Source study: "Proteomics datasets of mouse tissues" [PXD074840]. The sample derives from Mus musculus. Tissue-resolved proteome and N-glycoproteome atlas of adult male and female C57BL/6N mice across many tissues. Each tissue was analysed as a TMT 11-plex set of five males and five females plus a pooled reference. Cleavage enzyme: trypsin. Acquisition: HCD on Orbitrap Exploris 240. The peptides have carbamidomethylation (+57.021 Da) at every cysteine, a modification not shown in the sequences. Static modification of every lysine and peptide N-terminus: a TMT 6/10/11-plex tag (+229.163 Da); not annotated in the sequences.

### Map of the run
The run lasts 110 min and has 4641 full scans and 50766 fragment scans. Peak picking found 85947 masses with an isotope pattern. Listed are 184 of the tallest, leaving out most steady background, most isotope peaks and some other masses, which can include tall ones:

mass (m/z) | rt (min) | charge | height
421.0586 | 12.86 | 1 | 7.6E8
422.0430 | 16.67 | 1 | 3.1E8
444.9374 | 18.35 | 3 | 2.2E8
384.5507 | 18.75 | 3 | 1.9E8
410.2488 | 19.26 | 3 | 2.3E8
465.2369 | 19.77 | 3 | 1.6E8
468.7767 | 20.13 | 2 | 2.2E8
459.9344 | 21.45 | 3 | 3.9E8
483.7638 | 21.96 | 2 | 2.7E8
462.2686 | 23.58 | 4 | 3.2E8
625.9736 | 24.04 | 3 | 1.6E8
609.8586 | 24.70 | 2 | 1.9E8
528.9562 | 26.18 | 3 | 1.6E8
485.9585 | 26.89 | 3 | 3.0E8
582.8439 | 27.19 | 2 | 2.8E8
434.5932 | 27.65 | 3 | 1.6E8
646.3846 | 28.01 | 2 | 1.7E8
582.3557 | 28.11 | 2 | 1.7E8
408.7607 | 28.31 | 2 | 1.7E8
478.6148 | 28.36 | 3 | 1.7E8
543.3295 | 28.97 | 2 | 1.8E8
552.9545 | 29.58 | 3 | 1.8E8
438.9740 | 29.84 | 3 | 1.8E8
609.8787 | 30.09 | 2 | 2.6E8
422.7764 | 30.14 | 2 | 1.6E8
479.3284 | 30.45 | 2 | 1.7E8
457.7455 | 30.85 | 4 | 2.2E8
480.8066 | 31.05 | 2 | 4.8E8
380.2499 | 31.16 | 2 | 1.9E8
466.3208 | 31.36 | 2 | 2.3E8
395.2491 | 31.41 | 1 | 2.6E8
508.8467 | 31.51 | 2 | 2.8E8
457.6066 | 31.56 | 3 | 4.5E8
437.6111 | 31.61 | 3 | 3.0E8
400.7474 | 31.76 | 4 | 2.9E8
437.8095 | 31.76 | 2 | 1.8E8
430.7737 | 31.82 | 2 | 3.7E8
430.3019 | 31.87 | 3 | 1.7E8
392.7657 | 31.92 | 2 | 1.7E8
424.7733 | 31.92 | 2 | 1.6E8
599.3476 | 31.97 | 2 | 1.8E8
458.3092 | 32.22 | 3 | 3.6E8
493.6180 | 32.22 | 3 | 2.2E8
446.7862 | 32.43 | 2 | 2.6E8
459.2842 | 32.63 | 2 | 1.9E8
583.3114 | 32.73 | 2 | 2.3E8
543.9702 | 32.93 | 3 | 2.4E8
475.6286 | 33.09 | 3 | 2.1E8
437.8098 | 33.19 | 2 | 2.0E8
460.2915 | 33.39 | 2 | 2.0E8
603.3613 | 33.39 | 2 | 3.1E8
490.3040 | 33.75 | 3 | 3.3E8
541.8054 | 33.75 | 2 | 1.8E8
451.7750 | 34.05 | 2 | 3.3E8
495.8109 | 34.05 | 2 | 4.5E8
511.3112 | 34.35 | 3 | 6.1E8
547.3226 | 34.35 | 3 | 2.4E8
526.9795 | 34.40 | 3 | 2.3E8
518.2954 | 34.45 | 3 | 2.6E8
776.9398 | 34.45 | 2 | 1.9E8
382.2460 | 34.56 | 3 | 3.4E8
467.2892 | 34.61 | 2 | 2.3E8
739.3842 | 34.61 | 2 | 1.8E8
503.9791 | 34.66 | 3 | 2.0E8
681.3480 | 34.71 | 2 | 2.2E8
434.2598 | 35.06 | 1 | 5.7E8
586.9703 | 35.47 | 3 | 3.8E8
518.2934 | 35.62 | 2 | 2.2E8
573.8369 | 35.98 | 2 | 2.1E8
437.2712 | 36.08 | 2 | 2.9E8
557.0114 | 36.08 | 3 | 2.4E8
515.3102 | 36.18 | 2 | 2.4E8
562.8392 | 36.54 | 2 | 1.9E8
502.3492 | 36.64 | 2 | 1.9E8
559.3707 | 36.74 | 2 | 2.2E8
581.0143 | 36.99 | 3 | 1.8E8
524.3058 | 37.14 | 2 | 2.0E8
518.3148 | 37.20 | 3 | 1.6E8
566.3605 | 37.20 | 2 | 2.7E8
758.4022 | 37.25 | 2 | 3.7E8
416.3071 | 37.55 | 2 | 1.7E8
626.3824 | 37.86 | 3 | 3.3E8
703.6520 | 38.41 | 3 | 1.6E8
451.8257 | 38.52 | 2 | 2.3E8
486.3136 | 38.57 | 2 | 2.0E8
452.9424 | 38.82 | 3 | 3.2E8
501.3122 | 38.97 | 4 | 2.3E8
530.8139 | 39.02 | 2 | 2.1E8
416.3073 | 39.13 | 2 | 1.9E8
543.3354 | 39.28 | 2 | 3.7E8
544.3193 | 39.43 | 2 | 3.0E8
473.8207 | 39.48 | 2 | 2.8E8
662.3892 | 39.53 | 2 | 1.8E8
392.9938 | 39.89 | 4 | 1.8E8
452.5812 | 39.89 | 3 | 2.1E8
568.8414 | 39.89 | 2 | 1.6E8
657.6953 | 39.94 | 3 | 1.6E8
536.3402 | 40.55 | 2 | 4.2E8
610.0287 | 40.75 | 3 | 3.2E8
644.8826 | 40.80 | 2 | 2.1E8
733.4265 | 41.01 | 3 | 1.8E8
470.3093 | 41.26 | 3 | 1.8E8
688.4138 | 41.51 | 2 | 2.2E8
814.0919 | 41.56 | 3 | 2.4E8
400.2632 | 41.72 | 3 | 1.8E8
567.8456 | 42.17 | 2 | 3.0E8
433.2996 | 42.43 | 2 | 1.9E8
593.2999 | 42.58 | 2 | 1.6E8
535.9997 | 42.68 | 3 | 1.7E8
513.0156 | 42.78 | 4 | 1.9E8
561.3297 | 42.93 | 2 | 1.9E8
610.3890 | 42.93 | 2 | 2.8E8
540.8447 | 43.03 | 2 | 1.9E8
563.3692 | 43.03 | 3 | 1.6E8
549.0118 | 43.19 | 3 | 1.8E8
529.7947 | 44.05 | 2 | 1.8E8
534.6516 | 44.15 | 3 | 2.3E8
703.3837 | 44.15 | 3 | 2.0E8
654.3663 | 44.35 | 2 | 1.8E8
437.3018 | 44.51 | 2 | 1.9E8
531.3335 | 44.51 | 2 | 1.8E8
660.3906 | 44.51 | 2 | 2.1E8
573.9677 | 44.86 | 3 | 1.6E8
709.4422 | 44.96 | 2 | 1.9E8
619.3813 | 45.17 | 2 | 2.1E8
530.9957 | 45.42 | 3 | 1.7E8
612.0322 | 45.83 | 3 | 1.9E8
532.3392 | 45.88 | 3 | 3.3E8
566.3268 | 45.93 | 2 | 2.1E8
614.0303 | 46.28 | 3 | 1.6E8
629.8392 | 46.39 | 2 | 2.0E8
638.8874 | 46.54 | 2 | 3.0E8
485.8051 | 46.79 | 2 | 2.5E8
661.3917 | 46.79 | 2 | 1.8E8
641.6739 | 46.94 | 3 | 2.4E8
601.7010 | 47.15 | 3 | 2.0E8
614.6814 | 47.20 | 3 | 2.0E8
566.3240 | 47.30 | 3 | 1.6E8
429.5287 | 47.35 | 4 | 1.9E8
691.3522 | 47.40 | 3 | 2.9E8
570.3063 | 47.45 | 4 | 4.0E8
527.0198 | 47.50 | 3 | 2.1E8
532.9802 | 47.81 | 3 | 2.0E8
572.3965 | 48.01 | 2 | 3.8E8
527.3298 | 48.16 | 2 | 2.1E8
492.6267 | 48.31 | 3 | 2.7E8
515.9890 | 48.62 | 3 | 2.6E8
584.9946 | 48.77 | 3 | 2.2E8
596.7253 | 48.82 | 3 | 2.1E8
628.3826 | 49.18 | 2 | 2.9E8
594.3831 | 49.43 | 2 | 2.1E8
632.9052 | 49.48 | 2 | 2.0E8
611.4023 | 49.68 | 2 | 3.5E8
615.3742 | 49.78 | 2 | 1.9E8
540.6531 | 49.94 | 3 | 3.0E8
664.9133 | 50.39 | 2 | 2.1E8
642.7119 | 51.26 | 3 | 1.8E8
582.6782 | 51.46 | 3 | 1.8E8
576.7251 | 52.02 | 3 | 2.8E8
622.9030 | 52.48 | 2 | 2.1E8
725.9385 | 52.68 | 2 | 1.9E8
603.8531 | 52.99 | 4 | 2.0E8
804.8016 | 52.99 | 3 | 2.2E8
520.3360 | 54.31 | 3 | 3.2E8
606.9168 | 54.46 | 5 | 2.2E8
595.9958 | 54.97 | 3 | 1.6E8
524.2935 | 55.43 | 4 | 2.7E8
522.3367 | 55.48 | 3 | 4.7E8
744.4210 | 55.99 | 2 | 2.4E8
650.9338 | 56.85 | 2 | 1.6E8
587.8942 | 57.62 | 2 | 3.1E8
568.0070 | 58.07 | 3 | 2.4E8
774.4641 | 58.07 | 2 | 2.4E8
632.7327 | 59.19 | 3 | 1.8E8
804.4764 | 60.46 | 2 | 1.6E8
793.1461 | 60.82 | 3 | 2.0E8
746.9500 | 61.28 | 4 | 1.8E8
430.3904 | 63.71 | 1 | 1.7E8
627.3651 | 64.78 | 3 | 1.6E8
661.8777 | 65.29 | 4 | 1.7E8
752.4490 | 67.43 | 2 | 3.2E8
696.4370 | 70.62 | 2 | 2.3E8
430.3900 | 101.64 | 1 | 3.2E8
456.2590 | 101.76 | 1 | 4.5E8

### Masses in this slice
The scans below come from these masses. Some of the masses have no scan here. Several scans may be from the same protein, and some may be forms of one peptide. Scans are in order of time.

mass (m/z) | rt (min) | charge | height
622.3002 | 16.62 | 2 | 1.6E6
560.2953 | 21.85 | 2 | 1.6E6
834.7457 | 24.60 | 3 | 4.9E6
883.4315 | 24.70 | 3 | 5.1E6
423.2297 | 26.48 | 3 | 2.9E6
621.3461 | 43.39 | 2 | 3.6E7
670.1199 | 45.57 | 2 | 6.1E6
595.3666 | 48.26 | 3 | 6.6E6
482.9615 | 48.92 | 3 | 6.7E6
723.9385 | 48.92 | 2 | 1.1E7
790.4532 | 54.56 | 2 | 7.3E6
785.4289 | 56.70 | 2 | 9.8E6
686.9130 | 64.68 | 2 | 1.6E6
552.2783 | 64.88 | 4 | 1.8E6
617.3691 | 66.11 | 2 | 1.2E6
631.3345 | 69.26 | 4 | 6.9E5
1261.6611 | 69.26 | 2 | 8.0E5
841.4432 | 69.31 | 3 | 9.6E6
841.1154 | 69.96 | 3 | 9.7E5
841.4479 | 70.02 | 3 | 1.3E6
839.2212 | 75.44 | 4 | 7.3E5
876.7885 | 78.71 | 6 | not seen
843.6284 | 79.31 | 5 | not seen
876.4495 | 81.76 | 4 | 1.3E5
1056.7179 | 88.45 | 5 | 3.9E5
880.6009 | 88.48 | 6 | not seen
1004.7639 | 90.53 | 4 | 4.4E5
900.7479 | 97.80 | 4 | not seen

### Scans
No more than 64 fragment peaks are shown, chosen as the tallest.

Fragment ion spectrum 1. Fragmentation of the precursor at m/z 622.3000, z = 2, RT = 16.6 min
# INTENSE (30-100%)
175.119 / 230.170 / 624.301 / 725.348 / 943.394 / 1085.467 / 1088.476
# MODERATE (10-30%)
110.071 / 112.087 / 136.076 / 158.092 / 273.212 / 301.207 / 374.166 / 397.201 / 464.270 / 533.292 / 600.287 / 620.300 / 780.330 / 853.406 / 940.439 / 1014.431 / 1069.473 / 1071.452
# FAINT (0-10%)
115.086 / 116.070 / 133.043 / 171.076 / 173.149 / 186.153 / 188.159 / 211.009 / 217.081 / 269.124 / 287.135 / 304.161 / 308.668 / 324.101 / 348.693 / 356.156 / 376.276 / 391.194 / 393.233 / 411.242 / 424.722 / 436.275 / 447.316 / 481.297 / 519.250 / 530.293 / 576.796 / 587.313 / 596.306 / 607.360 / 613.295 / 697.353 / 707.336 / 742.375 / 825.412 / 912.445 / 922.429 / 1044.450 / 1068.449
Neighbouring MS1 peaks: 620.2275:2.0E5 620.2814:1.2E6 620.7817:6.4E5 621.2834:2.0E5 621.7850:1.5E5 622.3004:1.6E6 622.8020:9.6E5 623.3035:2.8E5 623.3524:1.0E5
Call: AYCTQSER
Match probability: 0.99
Runners-up: nothing close
Source protein: GDH/6PGL endoplasmic bifunctional protein (H6pd, Q8CFX1)
Ion assignments: 112.087 immonium R-NH3; 133.043 immonium C(cam); 136.076 immonium Y; 158.092 y1-NH3; 175.119 y1; 217.081 int(SE); 230.170 whole tag; 273.212 a1; 287.135 y2-NH3; 301.207 b1; 304.161 y2; 324.101 int(YC); 374.166 y3-NH3; 391.194 y3; 436.275 a2; 464.270 b2; 519.250 y4; 596.306 a3; 613.295 precursor-H2O++; 620.300 y5; 624.301 b3; 697.353 a4; 707.336 b4-H2O; 725.348 b4; 780.330 y6; 825.412 a5; 853.406 b5; 912.445 a6; 922.429 b6-H2O; 940.439 b6; 943.394 y7; 1069.473 b7

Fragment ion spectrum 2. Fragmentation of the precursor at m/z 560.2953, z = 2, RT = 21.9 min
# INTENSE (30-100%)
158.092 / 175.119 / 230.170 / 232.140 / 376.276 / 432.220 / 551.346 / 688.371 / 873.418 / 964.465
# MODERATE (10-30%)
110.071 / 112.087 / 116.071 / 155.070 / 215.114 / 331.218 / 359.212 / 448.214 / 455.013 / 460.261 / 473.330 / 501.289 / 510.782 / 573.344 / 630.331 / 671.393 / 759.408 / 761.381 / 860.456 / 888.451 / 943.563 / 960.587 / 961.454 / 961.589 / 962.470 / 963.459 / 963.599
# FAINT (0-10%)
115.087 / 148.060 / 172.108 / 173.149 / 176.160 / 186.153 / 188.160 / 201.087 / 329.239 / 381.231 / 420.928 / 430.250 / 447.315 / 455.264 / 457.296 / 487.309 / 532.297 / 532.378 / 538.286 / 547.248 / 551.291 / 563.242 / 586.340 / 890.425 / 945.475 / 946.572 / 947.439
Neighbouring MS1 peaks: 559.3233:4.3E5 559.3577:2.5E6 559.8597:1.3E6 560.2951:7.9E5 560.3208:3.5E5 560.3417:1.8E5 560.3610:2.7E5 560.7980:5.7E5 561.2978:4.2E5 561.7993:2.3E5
Call: ETIDAEGR
Match probability: 0.99
Runners-up: nothing close
Source protein: GDH/6PGL endoplasmic bifunctional protein (H6pd, Q8CFX1)
Ion assignments: 112.087 immonium R-NH3; 158.092 y1-NH3; 175.119 y1; 215.114 y2-NH3; 230.170 whole tag; 232.140 y2; 331.218 a1; 359.212 b1; 432.220 y4; 460.261 b2; 547.248 y5; 551.291 precursor-H2O++; 573.344 b3; 688.371 b4; 759.408 b5; 761.381 y7; 860.456 a6; 888.451 b6; 945.475 b7

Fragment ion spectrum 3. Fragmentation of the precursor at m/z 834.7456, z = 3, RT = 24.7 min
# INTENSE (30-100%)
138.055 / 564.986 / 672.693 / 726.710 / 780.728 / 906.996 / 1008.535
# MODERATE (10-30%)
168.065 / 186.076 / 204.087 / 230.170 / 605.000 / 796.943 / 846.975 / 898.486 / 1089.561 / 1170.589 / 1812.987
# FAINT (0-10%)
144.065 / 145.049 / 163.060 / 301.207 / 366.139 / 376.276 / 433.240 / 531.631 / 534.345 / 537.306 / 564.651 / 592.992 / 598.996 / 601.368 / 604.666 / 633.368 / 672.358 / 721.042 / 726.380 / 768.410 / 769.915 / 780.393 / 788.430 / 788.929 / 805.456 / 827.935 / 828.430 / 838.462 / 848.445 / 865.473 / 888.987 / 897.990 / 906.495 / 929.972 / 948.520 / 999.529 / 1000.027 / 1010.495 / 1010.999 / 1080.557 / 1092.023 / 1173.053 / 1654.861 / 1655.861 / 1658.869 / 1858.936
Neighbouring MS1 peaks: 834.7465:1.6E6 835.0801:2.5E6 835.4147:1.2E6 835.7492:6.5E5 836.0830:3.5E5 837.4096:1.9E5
Call: ASSSFRPN[Glycan:HexNAc2Hex3]GTK
Match probability: 0.90
Runners-up: nothing close
Source protein: Napsin-A (Napsa, O09043)
Ion assignments: 138.055 oxonium HexNAc fragment; 144.065 oxonium HexNAc fragment; 168.065 oxonium HexNAc-2H2O; 186.076 oxonium HexNAc-H2O; 204.087 oxonium HexNAc; 230.170 whole tag; 301.207 b1; 366.139 oxonium HexHexNAc; 376.276 y1; 433.240 b6++; 534.345 y3; 537.306 Y0+++; 605.000 Y1+++; 672.693 Y2+++; 726.710 Y3+++; 780.728 Y4+++; 805.456 Y0++; 848.445 b6-NH3; 865.473 b6; 906.996 Y1++; 1008.535 Y2++; 1089.561 Y3++; 1170.589 Y4++; 1812.987 Y1

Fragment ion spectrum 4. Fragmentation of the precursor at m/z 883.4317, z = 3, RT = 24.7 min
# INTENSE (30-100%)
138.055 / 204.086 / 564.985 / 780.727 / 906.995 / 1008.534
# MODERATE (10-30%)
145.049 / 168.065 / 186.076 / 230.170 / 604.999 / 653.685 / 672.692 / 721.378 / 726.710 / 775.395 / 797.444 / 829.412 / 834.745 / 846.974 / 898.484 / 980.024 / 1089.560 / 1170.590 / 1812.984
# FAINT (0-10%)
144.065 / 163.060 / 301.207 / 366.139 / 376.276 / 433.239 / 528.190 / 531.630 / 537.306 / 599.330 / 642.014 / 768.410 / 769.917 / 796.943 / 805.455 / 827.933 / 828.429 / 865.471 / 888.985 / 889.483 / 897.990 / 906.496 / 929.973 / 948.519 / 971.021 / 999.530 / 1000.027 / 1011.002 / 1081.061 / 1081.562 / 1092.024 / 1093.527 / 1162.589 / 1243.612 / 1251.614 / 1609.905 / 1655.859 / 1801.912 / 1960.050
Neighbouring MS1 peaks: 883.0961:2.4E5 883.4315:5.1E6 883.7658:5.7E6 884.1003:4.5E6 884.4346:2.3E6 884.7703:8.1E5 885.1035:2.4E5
Call: ASSSFRPN[Glycan:HexNAc2Hex3Fuc1]GTK
Match probability: 0.90
Runners-up: nothing close
Source protein: Napsin-A (Napsa, O09043)
Ion assignments: 138.055 oxonium HexNAc fragment; 144.065 oxonium HexNAc fragment; 168.065 oxonium HexNAc-2H2O; 186.076 oxonium HexNAc-H2O; 204.086 oxonium HexNAc; 230.170 whole tag; 301.207 b1; 366.139 oxonium HexHexNAc; 376.276 y1; 433.239 b6++; 528.190 oxonium Hex2HexNAc; 537.306 Y0+++; 604.999 Y1+++; 653.685 Y1+Fuc+++; 672.692 Y2+++; 721.378 Y2+Fuc+++; 726.710 Y3+++; 780.727 Y4+++; 805.455 Y0++; 834.745 Y5+++; 865.471 b6; 906.995 Y1++; 980.024 Y1+Fuc++; 1008.534 Y2++; 1081.562 Y2+Fuc++; 1089.560 Y3++; 1170.590 Y4++; 1251.614 Y5++; 1609.905 Y0; 1812.984 Y1

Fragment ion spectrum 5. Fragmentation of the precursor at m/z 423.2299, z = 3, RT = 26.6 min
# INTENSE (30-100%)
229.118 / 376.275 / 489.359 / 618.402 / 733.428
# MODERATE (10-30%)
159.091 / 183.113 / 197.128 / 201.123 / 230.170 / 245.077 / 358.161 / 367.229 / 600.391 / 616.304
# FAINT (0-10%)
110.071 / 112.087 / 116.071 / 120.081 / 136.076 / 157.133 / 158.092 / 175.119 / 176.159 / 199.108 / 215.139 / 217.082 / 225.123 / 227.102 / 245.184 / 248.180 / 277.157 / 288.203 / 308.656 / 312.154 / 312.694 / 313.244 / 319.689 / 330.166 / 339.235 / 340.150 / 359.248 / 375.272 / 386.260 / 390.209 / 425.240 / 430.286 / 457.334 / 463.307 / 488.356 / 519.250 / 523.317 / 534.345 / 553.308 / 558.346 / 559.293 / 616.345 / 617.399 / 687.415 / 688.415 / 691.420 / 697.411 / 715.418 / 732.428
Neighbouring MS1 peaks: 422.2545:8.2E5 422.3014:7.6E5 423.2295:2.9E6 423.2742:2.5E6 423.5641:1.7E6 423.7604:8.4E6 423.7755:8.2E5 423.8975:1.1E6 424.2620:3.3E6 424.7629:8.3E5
Call: HWVPEQSR
Match probability: 0.90
Runners-up: nothing close
Source protein: GDH/6PGL endoplasmic bifunctional protein (H6pd, Q8CFX1)
Ion assignments: 110.071 immonium H; 112.087 immonium R-NH3; 158.092 y1-NH3; 159.091 immonium W; 175.119 y1; 230.170 whole tag; 277.157 b2++; 308.656 y5++; 339.235 a1; 367.229 b1; 390.209 y3; 519.250 y4; 553.308 b2; 616.304 y5

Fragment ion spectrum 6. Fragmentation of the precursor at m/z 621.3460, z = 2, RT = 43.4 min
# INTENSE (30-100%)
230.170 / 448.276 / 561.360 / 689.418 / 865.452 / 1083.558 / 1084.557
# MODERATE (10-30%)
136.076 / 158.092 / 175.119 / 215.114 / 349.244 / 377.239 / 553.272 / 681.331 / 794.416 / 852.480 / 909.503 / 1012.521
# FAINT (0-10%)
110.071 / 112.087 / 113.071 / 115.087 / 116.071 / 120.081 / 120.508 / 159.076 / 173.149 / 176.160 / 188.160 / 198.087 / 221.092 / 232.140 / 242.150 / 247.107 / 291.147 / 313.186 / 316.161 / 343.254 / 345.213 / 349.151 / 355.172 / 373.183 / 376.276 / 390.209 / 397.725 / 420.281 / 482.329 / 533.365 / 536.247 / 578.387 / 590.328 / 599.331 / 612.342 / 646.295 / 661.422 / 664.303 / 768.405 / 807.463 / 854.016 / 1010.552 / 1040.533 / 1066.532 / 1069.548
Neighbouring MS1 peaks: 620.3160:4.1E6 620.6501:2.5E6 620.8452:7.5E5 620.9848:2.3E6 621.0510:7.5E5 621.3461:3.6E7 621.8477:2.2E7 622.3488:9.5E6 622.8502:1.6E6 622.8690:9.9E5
Call: FAIQYGTGR
Match probability: 0.99
Runners-up: nothing close
Source protein: Napsin-A (Napsa, O09043)
Ion assignments: 112.087 immonium R-NH3; 120.081 immonium F; 136.076 immonium Y; 158.092 y1-NH3; 159.076 int(GT); 175.119 y1; 215.114 y2-NH3; 221.092 int(YG); 230.170 whole tag; 232.140 y2; 242.150 int(IQ); 313.186 int(AIQ); 316.161 y3-NH3; 349.151 int(QYG); 349.244 a1; 373.183 y4-NH3; 377.239 b1; 390.209 y4; 420.281 a2; 448.276 b2; 533.365 a3; 536.247 y5-NH3; 553.272 y5; 561.360 b3; 612.342 precursor-H2O++; 661.422 a4; 664.303 y6-NH3; 681.331 y6; 689.418 b4; 794.416 y7; 852.480 b5; 865.452 y8; 909.503 b6; 1010.552 b7

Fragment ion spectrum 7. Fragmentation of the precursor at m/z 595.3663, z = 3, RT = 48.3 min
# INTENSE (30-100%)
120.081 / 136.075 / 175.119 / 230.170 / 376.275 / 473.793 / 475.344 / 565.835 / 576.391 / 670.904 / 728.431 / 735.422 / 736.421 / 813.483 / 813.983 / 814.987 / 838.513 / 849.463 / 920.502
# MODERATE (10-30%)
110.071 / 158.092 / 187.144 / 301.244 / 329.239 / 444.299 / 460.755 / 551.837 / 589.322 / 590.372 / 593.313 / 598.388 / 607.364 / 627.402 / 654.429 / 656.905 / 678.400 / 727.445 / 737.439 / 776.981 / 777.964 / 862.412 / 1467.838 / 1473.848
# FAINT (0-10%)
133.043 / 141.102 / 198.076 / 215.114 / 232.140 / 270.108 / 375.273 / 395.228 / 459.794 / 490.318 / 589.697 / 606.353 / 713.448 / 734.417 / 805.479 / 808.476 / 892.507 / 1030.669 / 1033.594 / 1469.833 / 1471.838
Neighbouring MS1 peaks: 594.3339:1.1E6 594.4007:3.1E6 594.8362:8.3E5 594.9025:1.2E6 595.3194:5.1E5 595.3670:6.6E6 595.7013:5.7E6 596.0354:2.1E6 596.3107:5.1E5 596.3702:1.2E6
Call: VMEKPSPLLVGR
Match probability: 0.99
Runners-up: nothing close
Source protein: Ras GTPase-activating protein-binding protein 1 (G3bp1, P97855) (or a close relative)
Ion assignments: 158.092 y1-NH3; 175.119 y1; 215.114 y2-NH3; 230.170 whole tag; 232.140 y2; 301.244 a1; 329.239 b1; 395.228 int(PSPL); 473.793 b4++; 565.835 b6++; 589.322 b3; 589.697 precursor-NH3+++; 598.388 y9++; 654.429 y6; 670.904 b8++; 727.445 b9++; 728.431 y11++; 776.981 b10++; 838.513 y8

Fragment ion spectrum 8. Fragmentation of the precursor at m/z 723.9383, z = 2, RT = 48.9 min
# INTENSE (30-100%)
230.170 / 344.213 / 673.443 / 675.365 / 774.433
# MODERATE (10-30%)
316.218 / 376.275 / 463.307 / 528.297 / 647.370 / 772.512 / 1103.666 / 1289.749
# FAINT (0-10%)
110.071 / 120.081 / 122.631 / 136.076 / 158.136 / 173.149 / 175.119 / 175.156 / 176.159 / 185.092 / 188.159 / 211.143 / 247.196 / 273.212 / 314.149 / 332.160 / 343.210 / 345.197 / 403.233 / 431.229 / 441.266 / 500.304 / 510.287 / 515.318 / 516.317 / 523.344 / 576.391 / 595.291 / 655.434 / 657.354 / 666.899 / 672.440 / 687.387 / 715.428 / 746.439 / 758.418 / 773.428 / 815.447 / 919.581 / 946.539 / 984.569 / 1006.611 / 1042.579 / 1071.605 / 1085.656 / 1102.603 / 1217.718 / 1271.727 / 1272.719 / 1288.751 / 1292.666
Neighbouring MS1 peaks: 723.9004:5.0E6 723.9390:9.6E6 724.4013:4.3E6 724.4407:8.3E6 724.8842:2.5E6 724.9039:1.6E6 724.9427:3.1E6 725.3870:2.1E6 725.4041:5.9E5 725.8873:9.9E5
Call: NPSFVPLSK
Match probability: 0.99
Runners-up: nothing close
Source protein: Napsin-A (Napsa, O09043)
Ion assignments: 120.081 immonium F; 185.092 int(PS); 211.143 int(PL); 230.170 whole tag; 314.149 int(PSF-H2O); 316.218 a1; 332.160 int(PSF); 344.213 b1; 376.275 y1; 431.229 int(PSFV); 441.266 b2; 463.307 y2; 500.304 a3; 510.287 b3-H2O; 528.297 b3; 576.391 y3; 647.370 a4; 655.434 y4-H2O; 657.354 b4-H2O; 673.443 y4; 675.365 b4; 715.428 precursor-NH3++; 746.439 a5; 772.512 y5; 774.433 b5; 919.581 y6; 984.569 b7; 1006.611 y7; 1071.605 b8; 1085.656 y8-H2O; 1103.666 y8

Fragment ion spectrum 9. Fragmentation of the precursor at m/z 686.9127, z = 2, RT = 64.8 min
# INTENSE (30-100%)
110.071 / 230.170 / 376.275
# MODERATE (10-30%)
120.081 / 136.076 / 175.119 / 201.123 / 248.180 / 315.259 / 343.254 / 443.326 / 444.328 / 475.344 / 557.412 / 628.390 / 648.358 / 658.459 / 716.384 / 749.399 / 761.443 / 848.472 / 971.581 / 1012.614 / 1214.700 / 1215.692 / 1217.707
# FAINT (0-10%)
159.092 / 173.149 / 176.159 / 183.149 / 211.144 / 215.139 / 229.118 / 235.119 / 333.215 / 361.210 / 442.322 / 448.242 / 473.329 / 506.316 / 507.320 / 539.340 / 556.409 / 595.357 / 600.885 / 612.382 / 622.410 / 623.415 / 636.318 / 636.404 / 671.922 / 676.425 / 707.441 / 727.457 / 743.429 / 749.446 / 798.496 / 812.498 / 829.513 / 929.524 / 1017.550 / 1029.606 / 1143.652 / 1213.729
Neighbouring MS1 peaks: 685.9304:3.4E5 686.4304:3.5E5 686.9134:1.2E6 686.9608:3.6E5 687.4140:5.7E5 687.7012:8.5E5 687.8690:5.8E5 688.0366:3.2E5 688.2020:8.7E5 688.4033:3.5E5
Call: MSLSLPLINR
Match probability: 0.99
Runners-up: nothing close
Source protein: GDH/6PGL endoplasmic bifunctional protein (H6pd, Q8CFX1)
Ion assignments: 175.119 y1; 230.170 whole tag; 333.215 a1; 361.210 b1; 448.242 b2; 595.357 y5-NH3; 612.382 y5; 648.358 b4; 743.429 b5-H2O; 761.443 b5; 812.498 y7; 971.581 b7; 1012.614 y9
Further peaks fit a co-eluting peptide: YGGELVPHFPAWVK [z=3] - 376.275 y1; 475.344 y2; 636.318 b4; 749.399 b5; 829.513 y5; 848.472 b6

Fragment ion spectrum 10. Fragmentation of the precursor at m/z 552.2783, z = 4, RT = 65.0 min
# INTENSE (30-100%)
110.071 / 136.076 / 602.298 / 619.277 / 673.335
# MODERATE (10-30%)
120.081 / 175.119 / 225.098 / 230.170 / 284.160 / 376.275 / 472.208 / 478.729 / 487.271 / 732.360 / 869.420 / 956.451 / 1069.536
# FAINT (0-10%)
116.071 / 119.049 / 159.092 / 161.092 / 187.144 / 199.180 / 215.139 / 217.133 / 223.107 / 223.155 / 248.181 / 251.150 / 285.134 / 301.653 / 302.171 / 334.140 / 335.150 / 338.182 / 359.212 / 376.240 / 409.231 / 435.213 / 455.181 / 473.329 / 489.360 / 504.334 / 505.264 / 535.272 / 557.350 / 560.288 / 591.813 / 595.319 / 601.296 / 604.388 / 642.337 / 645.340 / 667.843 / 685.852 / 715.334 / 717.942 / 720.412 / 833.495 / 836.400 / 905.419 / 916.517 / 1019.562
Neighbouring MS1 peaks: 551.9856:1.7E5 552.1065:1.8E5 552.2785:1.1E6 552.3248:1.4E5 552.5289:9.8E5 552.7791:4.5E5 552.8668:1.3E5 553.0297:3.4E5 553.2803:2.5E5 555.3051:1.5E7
Call: EQDAYSTLLSHIFHCR
Match probability: 0.99
Runners-up: nothing close
Source protein: GDH/6PGL endoplasmic bifunctional protein (H6pd, Q8CFX1)
Ion assignments: 110.071 immonium H; 120.081 immonium F; 136.076 immonium Y; 175.119 y1; 187.144 int(TL-CO); 215.139 int(TL); 223.155 int(HI-CO); 225.098 int(SH); 230.170 whole tag; 251.150 int(HI); 284.160 int(STL-H2O); 285.134 int(FH); 302.171 int(STL); 335.150 y2; 338.182 int(LSH); 359.212 b1; 435.213 y6++; 455.181 y3-NH3; 472.208 y3; 478.729 y7++; 487.271 b2; 535.272 y8++; 591.813 y9++; 602.298 b3; 619.277 y4; 642.337 y10++; 645.340 a4; 673.335 b4; 685.852 y11++; 715.334 y5-NH3; 732.360 y5; 836.400 b5; 869.420 y6; 905.419 b6-H2O; 956.451 y7; 1069.536 y8

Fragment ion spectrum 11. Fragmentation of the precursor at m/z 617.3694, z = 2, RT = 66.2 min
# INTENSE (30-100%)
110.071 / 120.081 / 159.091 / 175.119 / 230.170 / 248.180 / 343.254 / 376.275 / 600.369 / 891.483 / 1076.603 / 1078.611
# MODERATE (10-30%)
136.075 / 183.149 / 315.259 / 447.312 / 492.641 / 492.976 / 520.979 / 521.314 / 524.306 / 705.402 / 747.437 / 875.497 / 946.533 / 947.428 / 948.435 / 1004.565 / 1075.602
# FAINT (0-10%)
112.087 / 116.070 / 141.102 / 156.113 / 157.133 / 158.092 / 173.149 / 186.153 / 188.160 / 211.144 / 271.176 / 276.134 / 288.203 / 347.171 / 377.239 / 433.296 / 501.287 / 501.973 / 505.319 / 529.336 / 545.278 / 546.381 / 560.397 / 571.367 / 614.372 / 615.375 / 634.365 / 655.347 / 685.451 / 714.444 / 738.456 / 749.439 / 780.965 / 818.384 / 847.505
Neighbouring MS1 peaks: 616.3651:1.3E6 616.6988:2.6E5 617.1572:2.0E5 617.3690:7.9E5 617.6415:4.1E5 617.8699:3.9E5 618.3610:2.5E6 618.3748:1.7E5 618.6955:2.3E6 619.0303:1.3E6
Call: LWAFQALR
Match probability: 0.99
Runners-up: nothing close
Source protein: GDH/6PGL endoplasmic bifunctional protein (H6pd, Q8CFX1)
Ion assignments: 112.087 immonium R-NH3; 120.081 immonium F; 158.092 y1-NH3; 159.091 immonium W; 175.119 y1; 230.170 whole tag; 271.176 y2-NH3; 288.203 y2; 315.259 a1; 343.254 b1; 347.171 int(AFQ); 529.336 b2; 600.369 b3; 634.365 y5; 705.402 y6; 747.437 b4; 847.505 a5; 875.497 b5; 891.483 y7; 946.533 b6

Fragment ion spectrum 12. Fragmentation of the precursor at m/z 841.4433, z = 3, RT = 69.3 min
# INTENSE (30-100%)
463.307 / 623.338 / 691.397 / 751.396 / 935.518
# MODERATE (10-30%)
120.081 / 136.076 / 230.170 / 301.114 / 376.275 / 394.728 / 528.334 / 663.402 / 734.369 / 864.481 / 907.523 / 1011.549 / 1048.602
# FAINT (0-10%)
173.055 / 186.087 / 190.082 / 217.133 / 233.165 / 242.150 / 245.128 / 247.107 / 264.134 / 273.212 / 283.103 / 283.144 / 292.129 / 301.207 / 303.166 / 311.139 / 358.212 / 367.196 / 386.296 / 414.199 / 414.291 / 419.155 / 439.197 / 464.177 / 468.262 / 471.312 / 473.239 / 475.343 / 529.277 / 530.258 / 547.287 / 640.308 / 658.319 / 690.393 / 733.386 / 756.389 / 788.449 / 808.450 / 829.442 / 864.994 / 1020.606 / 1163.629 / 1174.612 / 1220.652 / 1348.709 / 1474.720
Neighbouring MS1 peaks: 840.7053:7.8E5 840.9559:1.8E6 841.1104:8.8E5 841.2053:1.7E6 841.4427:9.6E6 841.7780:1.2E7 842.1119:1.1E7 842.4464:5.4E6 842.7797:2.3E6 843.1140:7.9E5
Call: AIGGYPFLN[Deamidated]GQYFIQCSK
Match probability: 0.99
Runners-up: nothing close
Source protein: Napsin-A (Napsa, O09043)
Ion assignments: 120.081 immonium F; 136.076 immonium Y; 173.055 int(N[Deamidated]G); 186.087 int(GQ); 217.133 int(PF-CO); 230.170 whole tag; 242.150 int(IQ); 245.128 int(PF); 264.134 int(QY-CO); 273.212 a1; 283.144 int(YF-CO); 292.129 int(QY); 301.114 int(N[Deamidated]GQ); 301.207 b1; 303.166 y3-H2O++; 311.139 int(YF); 358.212 int(PFL); 367.196 y4-H2O++; 376.275 y1; 386.296 a2; 414.199 int(LN[Deamidated]GQ); 414.291 b2; 439.197 int(QYF); 463.307 y2; 464.177 int(N[Deamidated]GQY); 471.312 b3; 473.239 int(PFLN[Deamidated]); 528.334 b4; 530.258 int(PFLN[Deamidated]G); 623.338 y3; 658.319 int(PFLN[Deamidated]GQ); 663.402 a5; 691.397 b5; 733.386 y4-H2O; 734.369 y4-NH3; 751.396 y4; 788.449 b6; 864.481 y5; 907.523 a7; 935.518 b7; 1011.549 y6; 1020.606 a8; 1048.602 b8; 1163.629 b9; 1174.612 y7; 1220.652 b10; 1348.709 b11; 1474.720 y10

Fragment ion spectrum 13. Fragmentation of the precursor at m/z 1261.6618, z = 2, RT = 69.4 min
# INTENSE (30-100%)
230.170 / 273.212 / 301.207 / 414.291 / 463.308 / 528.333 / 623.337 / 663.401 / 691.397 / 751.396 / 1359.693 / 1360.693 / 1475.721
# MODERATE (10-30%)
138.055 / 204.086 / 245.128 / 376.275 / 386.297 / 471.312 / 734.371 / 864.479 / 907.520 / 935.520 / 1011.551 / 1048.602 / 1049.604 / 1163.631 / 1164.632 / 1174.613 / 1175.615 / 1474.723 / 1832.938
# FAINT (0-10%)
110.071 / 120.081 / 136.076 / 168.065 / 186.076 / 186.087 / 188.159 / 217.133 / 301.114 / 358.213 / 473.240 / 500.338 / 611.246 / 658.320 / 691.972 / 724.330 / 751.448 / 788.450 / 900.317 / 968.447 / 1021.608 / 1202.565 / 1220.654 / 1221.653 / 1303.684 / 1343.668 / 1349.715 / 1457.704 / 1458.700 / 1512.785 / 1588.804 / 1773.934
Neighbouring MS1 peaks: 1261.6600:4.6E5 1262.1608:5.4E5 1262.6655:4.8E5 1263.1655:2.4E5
Same neutral mass as scan 12, at another charge and at about the same time. Recurring here: that scan's y1, y2, y3, y4, y5, y6, y7 and y10.
Call: AIGGYPFLN[Deamidated]GQYFIQCSK
Match probability: 0.99
Runners-up: nothing close
Source protein: Napsin-A (Napsa, O09043)
Ion assignments: 120.081 immonium F; 136.076 immonium Y; 186.087 int(GQ); 217.133 int(PF-CO); 230.170 whole tag; 245.128 int(PF); 273.212 a1; 301.114 int(N[Deamidated]GQ); 301.207 b1; 358.213 int(PFL); 376.275 y1; 386.297 a2; 414.291 b2; 463.308 y2; 471.312 b3; 473.240 int(PFLN[Deamidated]); 500.338 a4; 528.333 b4; 623.337 y3; 658.320 int(PFLN[Deamidated]GQ); 663.401 a5; 691.397 b5; 734.371 y4-NH3; 751.396 y4; 788.450 b6; 864.479 y5; 907.520 a7; 935.520 b7; 1011.551 y6; 1048.602 b8; 1049.604 b8 M+1; 1163.631 b9; 1164.632 b9 M+1; 1174.613 y7; 1220.654 b10; 1221.653 b10 M+1; 1359.693 y9; 1360.693 y9 M+1; 1457.704 y10-NH3; 1458.700 y10-NH3 M+1; 1474.723 y10

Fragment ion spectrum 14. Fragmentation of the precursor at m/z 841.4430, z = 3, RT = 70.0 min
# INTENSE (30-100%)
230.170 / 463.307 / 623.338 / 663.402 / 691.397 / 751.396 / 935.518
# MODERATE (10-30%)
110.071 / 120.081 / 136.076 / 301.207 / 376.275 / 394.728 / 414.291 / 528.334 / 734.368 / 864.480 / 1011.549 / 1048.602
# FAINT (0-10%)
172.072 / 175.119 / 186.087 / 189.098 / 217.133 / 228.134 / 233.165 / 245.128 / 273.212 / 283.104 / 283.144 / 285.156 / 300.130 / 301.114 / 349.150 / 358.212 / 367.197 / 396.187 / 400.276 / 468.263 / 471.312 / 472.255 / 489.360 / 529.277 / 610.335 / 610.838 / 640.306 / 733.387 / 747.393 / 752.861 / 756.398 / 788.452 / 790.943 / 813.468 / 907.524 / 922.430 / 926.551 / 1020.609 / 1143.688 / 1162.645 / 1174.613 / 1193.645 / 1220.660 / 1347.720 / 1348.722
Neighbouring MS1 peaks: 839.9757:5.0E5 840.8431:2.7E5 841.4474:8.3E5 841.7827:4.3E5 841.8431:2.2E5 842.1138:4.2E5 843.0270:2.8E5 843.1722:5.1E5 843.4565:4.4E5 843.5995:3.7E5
Call: AIGGYPFLN[Deamidated]GQYFIQCSK
Match probability: 0.50
Runners-up: AIGGYPFLNGQ[Deamidated]YFIQCSK - 0.40
Source protein: Napsin-A (Napsa, O09043)
Ion assignments (top candidate): 120.081 immonium F; 136.076 immonium Y; 186.087 int(GQ); 217.133 int(PF-CO); 228.134 int(IGG); 230.170 whole tag; 245.128 int(PF); 273.212 a1; 301.114 int(N[Deamidated]GQ); 301.207 b1; 349.150 int(GQY); 358.212 int(PFL); 367.197 y4-H2O++; 376.275 y1; 414.291 b2; 463.307 y2; 471.312 b3; 528.334 b4; 623.338 y3; 663.402 a5; 691.397 b5; 733.387 y4-H2O; 734.368 y4-NH3; 751.396 y4; 788.452 b6; 864.480 y5; 907.524 a7; 935.518 b7; 1011.549 y6; 1020.609 a8; 1048.602 b8; 1174.613 y7; 1220.660 b10

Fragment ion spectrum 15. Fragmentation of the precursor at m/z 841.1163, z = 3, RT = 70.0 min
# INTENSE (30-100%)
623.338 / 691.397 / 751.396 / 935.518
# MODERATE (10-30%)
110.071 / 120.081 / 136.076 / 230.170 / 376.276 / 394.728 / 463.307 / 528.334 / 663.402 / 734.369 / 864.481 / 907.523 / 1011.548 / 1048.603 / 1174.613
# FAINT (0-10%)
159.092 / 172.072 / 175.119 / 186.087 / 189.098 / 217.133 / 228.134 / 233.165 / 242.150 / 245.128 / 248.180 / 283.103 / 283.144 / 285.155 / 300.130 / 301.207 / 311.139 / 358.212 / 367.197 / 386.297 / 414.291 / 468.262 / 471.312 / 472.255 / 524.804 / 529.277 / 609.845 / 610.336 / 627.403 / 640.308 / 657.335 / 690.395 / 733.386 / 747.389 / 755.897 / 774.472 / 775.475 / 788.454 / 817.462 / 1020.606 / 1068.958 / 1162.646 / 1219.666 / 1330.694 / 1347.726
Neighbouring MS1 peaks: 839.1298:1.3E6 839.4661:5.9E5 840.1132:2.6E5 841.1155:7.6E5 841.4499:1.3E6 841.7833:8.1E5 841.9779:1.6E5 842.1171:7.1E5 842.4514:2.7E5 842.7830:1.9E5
Against scan 12, this peptide measures about 0.98 Da lighter. Recurring here: that scan's b8, y1, y2, y3, y4, y5, y6 and y7. Moved by the same mass: scan 12's b9 to 1162.646, b10 to 1219.666, b11 to 1347.726.
Call: AIGGYPFLNGQYFIQCSK
Match probability: 0.99
Runners-up: nothing close
Source protein: Napsin-A (Napsa, O09043)
Ion assignments: 120.081 immonium F; 136.076 immonium Y; 172.072 int(NG); 186.087 int(GQ); 217.133 int(PF-CO); 228.134 int(LN); 230.170 whole tag; 242.150 int(IQ); 245.128 int(PF); 283.144 int(YF-CO); 285.155 int(LNG); 300.130 int(NGQ); 301.207 b1; 311.139 int(YF); 358.212 int(PFL); 367.197 y4-H2O++; 376.276 y1; 386.297 a2; 414.291 b2; 463.307 y2; 471.312 b3; 472.255 int(PFLN); 528.334 b4; 529.277 int(PFLNG); 623.338 y3; 657.335 int(PFLNGQ); 663.402 a5; 691.397 b5; 733.386 y4-H2O; 734.369 y4-NH3; 751.396 y4; 788.454 b6; 864.481 y5; 907.523 a7; 935.518 b7; 1011.548 y6; 1020.606 a8; 1048.603 b8; 1162.646 b9; 1174.613 y7; 1219.666 b10; 1330.694 b11-NH3; 1347.726 b11

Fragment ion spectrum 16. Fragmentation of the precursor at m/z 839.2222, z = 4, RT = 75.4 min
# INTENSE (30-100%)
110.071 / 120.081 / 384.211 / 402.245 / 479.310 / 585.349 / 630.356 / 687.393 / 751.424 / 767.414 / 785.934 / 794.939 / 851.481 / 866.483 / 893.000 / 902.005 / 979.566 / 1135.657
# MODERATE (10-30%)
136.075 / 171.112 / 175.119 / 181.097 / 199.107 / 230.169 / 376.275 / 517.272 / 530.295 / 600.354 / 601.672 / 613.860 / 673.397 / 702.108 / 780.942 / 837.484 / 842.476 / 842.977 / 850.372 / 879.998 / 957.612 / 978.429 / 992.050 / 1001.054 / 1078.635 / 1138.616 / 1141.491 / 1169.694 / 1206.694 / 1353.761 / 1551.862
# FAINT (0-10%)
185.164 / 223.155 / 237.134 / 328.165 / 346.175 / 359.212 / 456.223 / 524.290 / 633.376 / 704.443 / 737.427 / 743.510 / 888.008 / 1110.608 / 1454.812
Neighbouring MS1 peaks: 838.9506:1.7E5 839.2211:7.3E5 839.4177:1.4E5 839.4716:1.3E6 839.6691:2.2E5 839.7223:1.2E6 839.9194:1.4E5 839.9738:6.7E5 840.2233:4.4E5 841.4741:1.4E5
Call: ELQKPDGFQSLTPTFAGVLVHIDNLR
Match probability: 0.99
Runners-up: nothing close
Source protein: GDH/6PGL endoplasmic bifunctional protein (H6pd, Q8CFX1)
Ion assignments: 110.071 immonium H; 120.081 immonium F; 171.112 int(TP-CO); 175.119 y1; 181.097 int(TP-H2O); 199.107 int(TP); 230.169 whole tag; 237.134 int(VH); 328.165 int(PTF-H2O); 346.175 int(PTF); 359.212 b1; 384.211 y6++; 402.245 y3; 479.310 b4++; 517.272 y4; 585.349 b6++; 600.354 b3; 613.860 b7++; 630.356 y5; 687.393 b8++; 751.424 b9++; 767.414 y6; 785.934 b10-H2O++; 794.939 b10++; 842.476 b11-H2O++; 842.977 b11-H2O++ M+1; 851.481 b11++; 866.483 y7; 893.000 b12-H2O++; 902.005 b12++; 957.612 b4; 979.566 y8; 992.050 b14-H2O++; 1001.054 b14++; 1078.635 y9; 1135.657 y10; 1138.616 b17++; 1169.694 b6; 1206.694 y11; 1353.761 y12; 1454.812 y13; 1551.862 y14

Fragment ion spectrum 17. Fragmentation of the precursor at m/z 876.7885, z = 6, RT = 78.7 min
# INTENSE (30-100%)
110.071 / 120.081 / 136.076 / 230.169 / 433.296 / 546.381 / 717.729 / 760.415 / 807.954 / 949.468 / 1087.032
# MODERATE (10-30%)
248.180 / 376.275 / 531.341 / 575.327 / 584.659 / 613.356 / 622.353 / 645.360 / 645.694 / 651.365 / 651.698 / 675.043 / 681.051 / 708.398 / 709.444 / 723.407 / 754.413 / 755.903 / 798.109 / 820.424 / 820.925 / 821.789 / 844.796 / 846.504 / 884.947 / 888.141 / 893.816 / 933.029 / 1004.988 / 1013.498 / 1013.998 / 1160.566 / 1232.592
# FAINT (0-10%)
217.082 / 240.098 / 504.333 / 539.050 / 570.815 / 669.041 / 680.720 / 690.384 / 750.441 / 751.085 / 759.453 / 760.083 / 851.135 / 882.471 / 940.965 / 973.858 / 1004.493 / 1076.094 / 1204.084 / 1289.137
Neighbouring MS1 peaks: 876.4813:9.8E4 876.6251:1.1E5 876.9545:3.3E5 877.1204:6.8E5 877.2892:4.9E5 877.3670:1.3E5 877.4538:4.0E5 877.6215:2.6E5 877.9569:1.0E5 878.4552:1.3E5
Call: VVFEKPFGHDHLSAQQLASELGSFFQEEEMYRVDHYLGK
Match probability: 0.99
Runners-up: nothing close
Source protein: GDH/6PGL endoplasmic bifunctional protein (H6pd, Q8CFX1)
Ion assignments: 110.071 immonium H; 120.081 immonium F; 136.076 immonium Y; 217.082 int(SE); 230.169 whole tag; 376.275 y1; 433.296 y2; 531.341 b5++; 546.381 y3; 584.659 b11+++; 622.353 b12+++; 651.365 b13+++; 651.698 b13+++ M+1; 675.043 b14+++; 690.384 y9++; 709.444 y4; 717.729 b15+++; 750.441 b9++; 755.903 y10++; 760.415 b16+++; 798.109 b17+++; 807.954 b10++; 820.424 y11++; 820.925 y11++ M+1; 821.789 b18+++; 846.504 y5; 884.947 y12++; 893.816 b20+++; 933.029 b12++; 949.468 y13++; 1004.493 y14-H2O++; 1004.988 y14-NH3++; 1013.498 y14++; 1013.998 y14++ M+1; 1076.094 b15++; 1087.032 y15++; 1160.566 y16++; 1204.084 y17++; 1232.592 y18++; 1289.137 y19++

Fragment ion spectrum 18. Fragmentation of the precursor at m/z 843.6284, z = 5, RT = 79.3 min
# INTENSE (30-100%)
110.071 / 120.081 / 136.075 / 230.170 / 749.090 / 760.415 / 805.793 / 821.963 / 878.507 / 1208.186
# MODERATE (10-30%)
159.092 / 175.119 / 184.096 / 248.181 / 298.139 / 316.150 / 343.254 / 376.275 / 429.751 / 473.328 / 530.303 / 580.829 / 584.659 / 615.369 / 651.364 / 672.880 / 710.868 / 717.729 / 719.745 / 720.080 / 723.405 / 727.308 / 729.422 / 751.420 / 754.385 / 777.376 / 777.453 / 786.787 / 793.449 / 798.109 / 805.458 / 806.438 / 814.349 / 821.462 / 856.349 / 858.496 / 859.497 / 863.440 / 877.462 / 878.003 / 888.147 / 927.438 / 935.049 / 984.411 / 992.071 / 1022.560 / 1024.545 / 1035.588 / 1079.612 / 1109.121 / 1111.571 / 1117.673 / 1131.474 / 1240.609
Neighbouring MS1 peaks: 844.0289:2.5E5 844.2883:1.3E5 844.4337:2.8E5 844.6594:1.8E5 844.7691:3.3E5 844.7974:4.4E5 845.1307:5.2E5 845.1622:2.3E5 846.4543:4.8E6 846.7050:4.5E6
Against scan 17, the neutral mass is about 1041.58 Da lighter. The peaks in common include that scan's b11+++, b13+++, b15+++, b16+++ and b17+++.
Call: VVFEKPFGHDHLSAQQLASELGSFFQEEEMYR
Match probability: 0.90
Runners-up: nothing close
Source protein: GDH/6PGL endoplasmic bifunctional protein (H6pd, Q8CFX1)
Ion assignments: 110.071 immonium H; 120.081 immonium F; 136.075 immonium Y; 175.119 y1; 230.170 whole tag; 584.659 b11+++; 651.364 b13+++; 717.729 b15+++; 727.308 y5; 760.415 b16+++; 798.109 b17+++; 856.349 y6; 984.411 y7; 1131.474 y8

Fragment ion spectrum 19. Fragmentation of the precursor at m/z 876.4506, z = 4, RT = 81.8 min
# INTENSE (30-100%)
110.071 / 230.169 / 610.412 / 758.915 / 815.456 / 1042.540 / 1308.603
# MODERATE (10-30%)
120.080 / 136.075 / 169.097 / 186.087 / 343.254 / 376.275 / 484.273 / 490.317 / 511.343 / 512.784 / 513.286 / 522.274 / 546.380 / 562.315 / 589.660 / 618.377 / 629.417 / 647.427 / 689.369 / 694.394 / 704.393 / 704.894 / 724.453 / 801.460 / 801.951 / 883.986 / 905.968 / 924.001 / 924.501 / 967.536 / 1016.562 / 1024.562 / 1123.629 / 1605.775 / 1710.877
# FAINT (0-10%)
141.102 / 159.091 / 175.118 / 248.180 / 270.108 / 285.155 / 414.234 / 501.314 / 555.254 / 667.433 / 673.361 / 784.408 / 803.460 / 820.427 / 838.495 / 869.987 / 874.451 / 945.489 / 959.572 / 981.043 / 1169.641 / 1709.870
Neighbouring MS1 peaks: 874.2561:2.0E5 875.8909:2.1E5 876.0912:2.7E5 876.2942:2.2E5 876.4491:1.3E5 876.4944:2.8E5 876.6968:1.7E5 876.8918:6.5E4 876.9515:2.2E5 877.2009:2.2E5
Call: SADVEKLADELHMPSLPEMMFGDNVLR
Match probability: 0.90
Runners-up: nothing close
Source protein: TIP41-like protein (Tiprl, Q8BH58)
Ion assignments: 110.071 immonium H; 120.080 immonium F; 175.118 y1; 230.169 whole tag; 501.314 y4; 589.660 b12+++; 673.361 y6; 694.394 b9++; 758.915 b10++; 815.456 b11++; 820.427 y7; 883.986 b12++; 1308.603 y11; 1605.775 y14

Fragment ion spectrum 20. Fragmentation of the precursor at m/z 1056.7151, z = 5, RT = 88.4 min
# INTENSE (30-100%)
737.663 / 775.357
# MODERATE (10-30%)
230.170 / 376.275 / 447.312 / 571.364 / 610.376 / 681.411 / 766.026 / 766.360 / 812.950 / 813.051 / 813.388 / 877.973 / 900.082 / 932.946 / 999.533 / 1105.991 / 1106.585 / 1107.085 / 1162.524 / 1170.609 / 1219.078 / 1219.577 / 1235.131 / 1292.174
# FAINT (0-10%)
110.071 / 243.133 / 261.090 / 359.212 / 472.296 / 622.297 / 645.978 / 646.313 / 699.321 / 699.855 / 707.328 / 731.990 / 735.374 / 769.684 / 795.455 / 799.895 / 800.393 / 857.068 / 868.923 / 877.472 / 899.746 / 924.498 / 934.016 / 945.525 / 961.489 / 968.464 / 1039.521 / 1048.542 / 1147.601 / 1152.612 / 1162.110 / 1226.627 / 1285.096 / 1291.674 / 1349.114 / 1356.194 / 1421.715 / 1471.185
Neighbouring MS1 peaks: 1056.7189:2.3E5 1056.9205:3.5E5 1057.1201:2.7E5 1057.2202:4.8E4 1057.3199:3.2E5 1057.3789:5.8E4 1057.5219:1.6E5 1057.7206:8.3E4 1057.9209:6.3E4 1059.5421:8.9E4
Call: EIVPYNMAHNAEHEACDLLMEIEQVDMLEKDIDENAYAK with an M+1 precursor
Match probability: 0.95
Runners-up: nothing close
Source protein: 26S proteasome non-ATPase regulatory subunit 2 (Psmd2, Q8VDM4)
Ion assignments: 110.071 immonium H; 230.170 whole tag; 243.133 int(EI); 261.090 int(ME); 359.212 b1; 376.275 y1; 447.312 y2; 472.296 b2; 571.364 b3; 610.376 y3; 622.297 b14+++; 645.978 b15+++; 646.313 b15+++ M+1; 681.411 y4; 699.321 b16+++; 699.855 b10++; 735.374 b11++; 737.663 b17+++; 775.357 b18+++; 795.455 y5; 799.895 b12++; 800.393 b12++ M+1; 812.950 y10++; 813.051 b19+++; 813.388 b19+++ M+1; 877.472 y11++; 877.973 y11++ M+1; 899.746 b21+++; 900.082 b21+++ M+1; 924.498 y6; 932.946 b14++; 934.016 y12++; 945.525 b6; 968.464 b15++; 999.533 y13++; 1039.521 y7; 1048.542 y14-NH3++; 1105.991 b17++; 1106.585 y15++; 1107.085 y15++ M+1; 1147.601 b8; 1152.612 y8; 1162.524 b18++; 1170.609 y16++; 1219.078 b19++; 1219.577 b19++ M+1; 1226.627 y17-NH3++; 1235.131 y17++; 1291.674 y18++; 1292.174 y18++ M+1; 1349.114 b21++; 1356.194 y19++; 1421.715 y20++

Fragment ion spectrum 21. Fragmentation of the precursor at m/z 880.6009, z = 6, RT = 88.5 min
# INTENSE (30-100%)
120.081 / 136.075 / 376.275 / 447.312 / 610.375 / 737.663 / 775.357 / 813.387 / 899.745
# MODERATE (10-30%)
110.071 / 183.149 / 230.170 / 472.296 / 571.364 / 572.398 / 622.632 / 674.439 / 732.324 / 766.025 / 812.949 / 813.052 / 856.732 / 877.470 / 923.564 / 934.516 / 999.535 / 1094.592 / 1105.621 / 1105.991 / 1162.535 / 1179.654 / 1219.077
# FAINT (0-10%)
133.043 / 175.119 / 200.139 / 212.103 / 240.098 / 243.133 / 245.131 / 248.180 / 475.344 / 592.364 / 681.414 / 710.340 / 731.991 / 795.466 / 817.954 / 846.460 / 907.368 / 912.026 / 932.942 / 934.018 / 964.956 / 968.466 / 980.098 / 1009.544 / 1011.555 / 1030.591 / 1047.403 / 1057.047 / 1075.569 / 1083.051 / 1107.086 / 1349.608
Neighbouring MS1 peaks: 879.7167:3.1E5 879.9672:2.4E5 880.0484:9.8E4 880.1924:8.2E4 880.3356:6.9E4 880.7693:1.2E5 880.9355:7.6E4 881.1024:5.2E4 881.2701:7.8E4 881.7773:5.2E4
Call: EIVPYNMAHNAEHEACDLLMEIEQVDMLEKDIDENAYAK
Match probability: 0.99
Runners-up: nothing close
Source protein: 26S proteasome non-ATPase regulatory subunit 2 (Psmd2, Q8VDM4)
Ion assignments: 110.071 immonium H; 133.043 immonium C(cam); 136.075 immonium Y; 230.170 whole tag; 243.133 int(EI); 245.131 int(LM); 376.275 y1; 447.312 y2; 472.296 b2; 571.364 b3; 592.364 y3-H2O; 610.375 y3; 681.414 y4; 737.663 b17+++; 775.357 b18+++; 812.949 y10++; 813.052 b19+++; 813.387 b19+++ M+1; 856.732 b20+++; 877.470 y11++; 899.745 b21+++; 932.942 b14++; 934.018 y12++; 934.516 y12++ M+1; 968.466 b15++; 999.535 y13++; 1057.047 y14++; 1105.991 b17++; 1162.535 b18++; 1219.077 b19++

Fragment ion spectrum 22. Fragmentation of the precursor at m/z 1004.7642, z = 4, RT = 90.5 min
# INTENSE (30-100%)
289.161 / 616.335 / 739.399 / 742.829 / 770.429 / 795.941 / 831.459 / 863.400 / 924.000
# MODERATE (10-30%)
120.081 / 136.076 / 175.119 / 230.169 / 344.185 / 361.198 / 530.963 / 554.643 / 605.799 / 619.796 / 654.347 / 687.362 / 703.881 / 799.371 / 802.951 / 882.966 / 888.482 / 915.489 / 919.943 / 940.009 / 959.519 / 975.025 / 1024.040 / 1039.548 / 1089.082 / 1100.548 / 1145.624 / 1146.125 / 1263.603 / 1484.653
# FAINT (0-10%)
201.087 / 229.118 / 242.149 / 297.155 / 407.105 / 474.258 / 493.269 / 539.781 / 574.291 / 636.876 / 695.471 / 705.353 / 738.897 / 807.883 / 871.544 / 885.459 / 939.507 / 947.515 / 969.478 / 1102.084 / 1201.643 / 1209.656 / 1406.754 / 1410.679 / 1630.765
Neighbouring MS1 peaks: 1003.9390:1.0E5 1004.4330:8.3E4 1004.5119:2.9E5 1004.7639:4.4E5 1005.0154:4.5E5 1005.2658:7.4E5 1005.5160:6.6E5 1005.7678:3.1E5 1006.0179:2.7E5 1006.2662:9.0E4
Call: none found

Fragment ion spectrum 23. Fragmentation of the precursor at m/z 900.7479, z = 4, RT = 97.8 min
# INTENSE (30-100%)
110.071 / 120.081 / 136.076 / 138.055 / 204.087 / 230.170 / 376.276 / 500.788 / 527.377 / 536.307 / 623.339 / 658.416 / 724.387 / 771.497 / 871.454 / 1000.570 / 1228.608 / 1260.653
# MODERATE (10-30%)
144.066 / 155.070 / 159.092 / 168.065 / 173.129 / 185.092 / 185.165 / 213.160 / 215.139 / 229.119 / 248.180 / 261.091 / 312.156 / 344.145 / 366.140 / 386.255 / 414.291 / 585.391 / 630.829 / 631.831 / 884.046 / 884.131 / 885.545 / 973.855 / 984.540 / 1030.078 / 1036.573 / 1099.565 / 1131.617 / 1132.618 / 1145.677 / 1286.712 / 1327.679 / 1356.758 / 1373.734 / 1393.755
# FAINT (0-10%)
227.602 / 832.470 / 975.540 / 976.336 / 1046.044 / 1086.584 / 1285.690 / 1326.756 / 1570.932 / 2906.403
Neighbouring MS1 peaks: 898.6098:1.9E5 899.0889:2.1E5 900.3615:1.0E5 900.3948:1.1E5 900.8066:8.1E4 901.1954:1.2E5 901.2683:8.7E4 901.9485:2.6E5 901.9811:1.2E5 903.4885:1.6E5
Call: LALMLNDMELVEDIFTSCKDVVVQK with an M+2 precursor
Match probability: 0.90
Runners-up: nothing close
Source protein: 26S proteasome non-ATPase regulatory subunit 2 (Psmd2, Q8VDM4)
Ion assignments: 120.081 immonium F; 230.170 whole tag; 344.145 int(VED); 376.276 y1; 414.291 b2; 527.377 b3; 585.391 y3-H2O; 658.416 b4; 771.497 b5; 885.545 b6; 1000.570 b7; 1131.617 b8; 1132.618 b8 M+1; 1260.653 b9; 1373.734 b10

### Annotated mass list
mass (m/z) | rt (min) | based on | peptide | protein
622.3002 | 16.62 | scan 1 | AYCTQSER | H6pd
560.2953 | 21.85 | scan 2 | ETIDAEGR | H6pd
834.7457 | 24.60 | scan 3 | ASSSFRPN[Glycan:HexNAc2Hex3]GTK | Napsa
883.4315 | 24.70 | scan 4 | ASSSFRPN[Glycan:HexNAc2Hex3Fuc1]GTK | Napsa
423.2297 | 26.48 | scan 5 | HWVPEQSR | H6pd
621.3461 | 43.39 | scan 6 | FAIQYGTGR | Napsa
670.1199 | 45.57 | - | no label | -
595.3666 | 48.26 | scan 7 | VMEKPSPLLVGR | G3bp1 (or a close relative)
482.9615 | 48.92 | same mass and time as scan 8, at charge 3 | NPSFVPLSK | Napsa
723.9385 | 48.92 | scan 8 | NPSFVPLSK | Napsa
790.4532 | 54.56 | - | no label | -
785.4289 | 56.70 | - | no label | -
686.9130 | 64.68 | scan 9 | MSLSLPLINR | H6pd
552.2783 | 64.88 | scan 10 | EQDAYSTLLSHIFHCR | H6pd
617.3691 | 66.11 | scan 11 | LWAFQALR | H6pd
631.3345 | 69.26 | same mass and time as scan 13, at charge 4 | AIGGYPFLN[Deamidated]GQYFIQCSK | Napsa
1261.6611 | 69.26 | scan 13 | AIGGYPFLN[Deamidated]GQYFIQCSK | Napsa
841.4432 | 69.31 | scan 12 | AIGGYPFLN[Deamidated]GQYFIQCSK | Napsa
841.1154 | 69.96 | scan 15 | AIGGYPFLNGQYFIQCSK | Napsa
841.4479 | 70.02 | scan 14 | AIGGYPFLN[Deamidated]GQYFIQCSK (uncertain) | Napsa
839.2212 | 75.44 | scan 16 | ELQKPDGFQSLTPTFAGVLVHIDNLR | H6pd
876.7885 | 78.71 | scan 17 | VVFEKPFGHDHLSAQQLASELGSFFQEEEMYRVDHYLGK | H6pd
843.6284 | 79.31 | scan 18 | VVFEKPFGHDHLSAQQLASELGSFFQEEEMYR | H6pd
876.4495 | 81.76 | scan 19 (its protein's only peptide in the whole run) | SADVEKLADELHMPSLPEMMFGDNVLR | Tiprl (rests on one peptide)
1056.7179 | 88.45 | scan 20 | EIVPYNMAHNAEHEACDLLMEIEQVDMLEKDIDENAYAK with an M+1 precursor | Psmd2
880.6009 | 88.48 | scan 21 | EIVPYNMAHNAEHEACDLLMEIEQVDMLEKDIDENAYAK | Psmd2
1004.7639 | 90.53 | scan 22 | no label | -
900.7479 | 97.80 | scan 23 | LALMLNDMELVEDIFTSCKDVVVQK with an M+2 precursor | Psmd2

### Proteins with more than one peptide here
- Scans 1, 2, 5, 9, 10, 11, 16, 17 and 18: 9 peptides of GDH/6PGL endoplasmic bifunctional protein (H6pd, Q8CFX1). These scans cover residues 167-205, 240-247, 291-298, 320-345, 374-389, 452-467 and 727-736 of its 789 residues.
- Scans 3, 4, 6, 8, 12, 13, 14 and 15: 4 peptides of Napsin-A (Napsa, O09043). These scans cover residues 59-67, 121-140 and 297-314 of its 419 residues.
- Scans 20, 21 and 23: 2 peptides of 26S proteasome non-ATPase regulatory subunit 2 (Psmd2, Q8VDM4). These scans cover residues 190-228 and 268-292 of its 908 residues.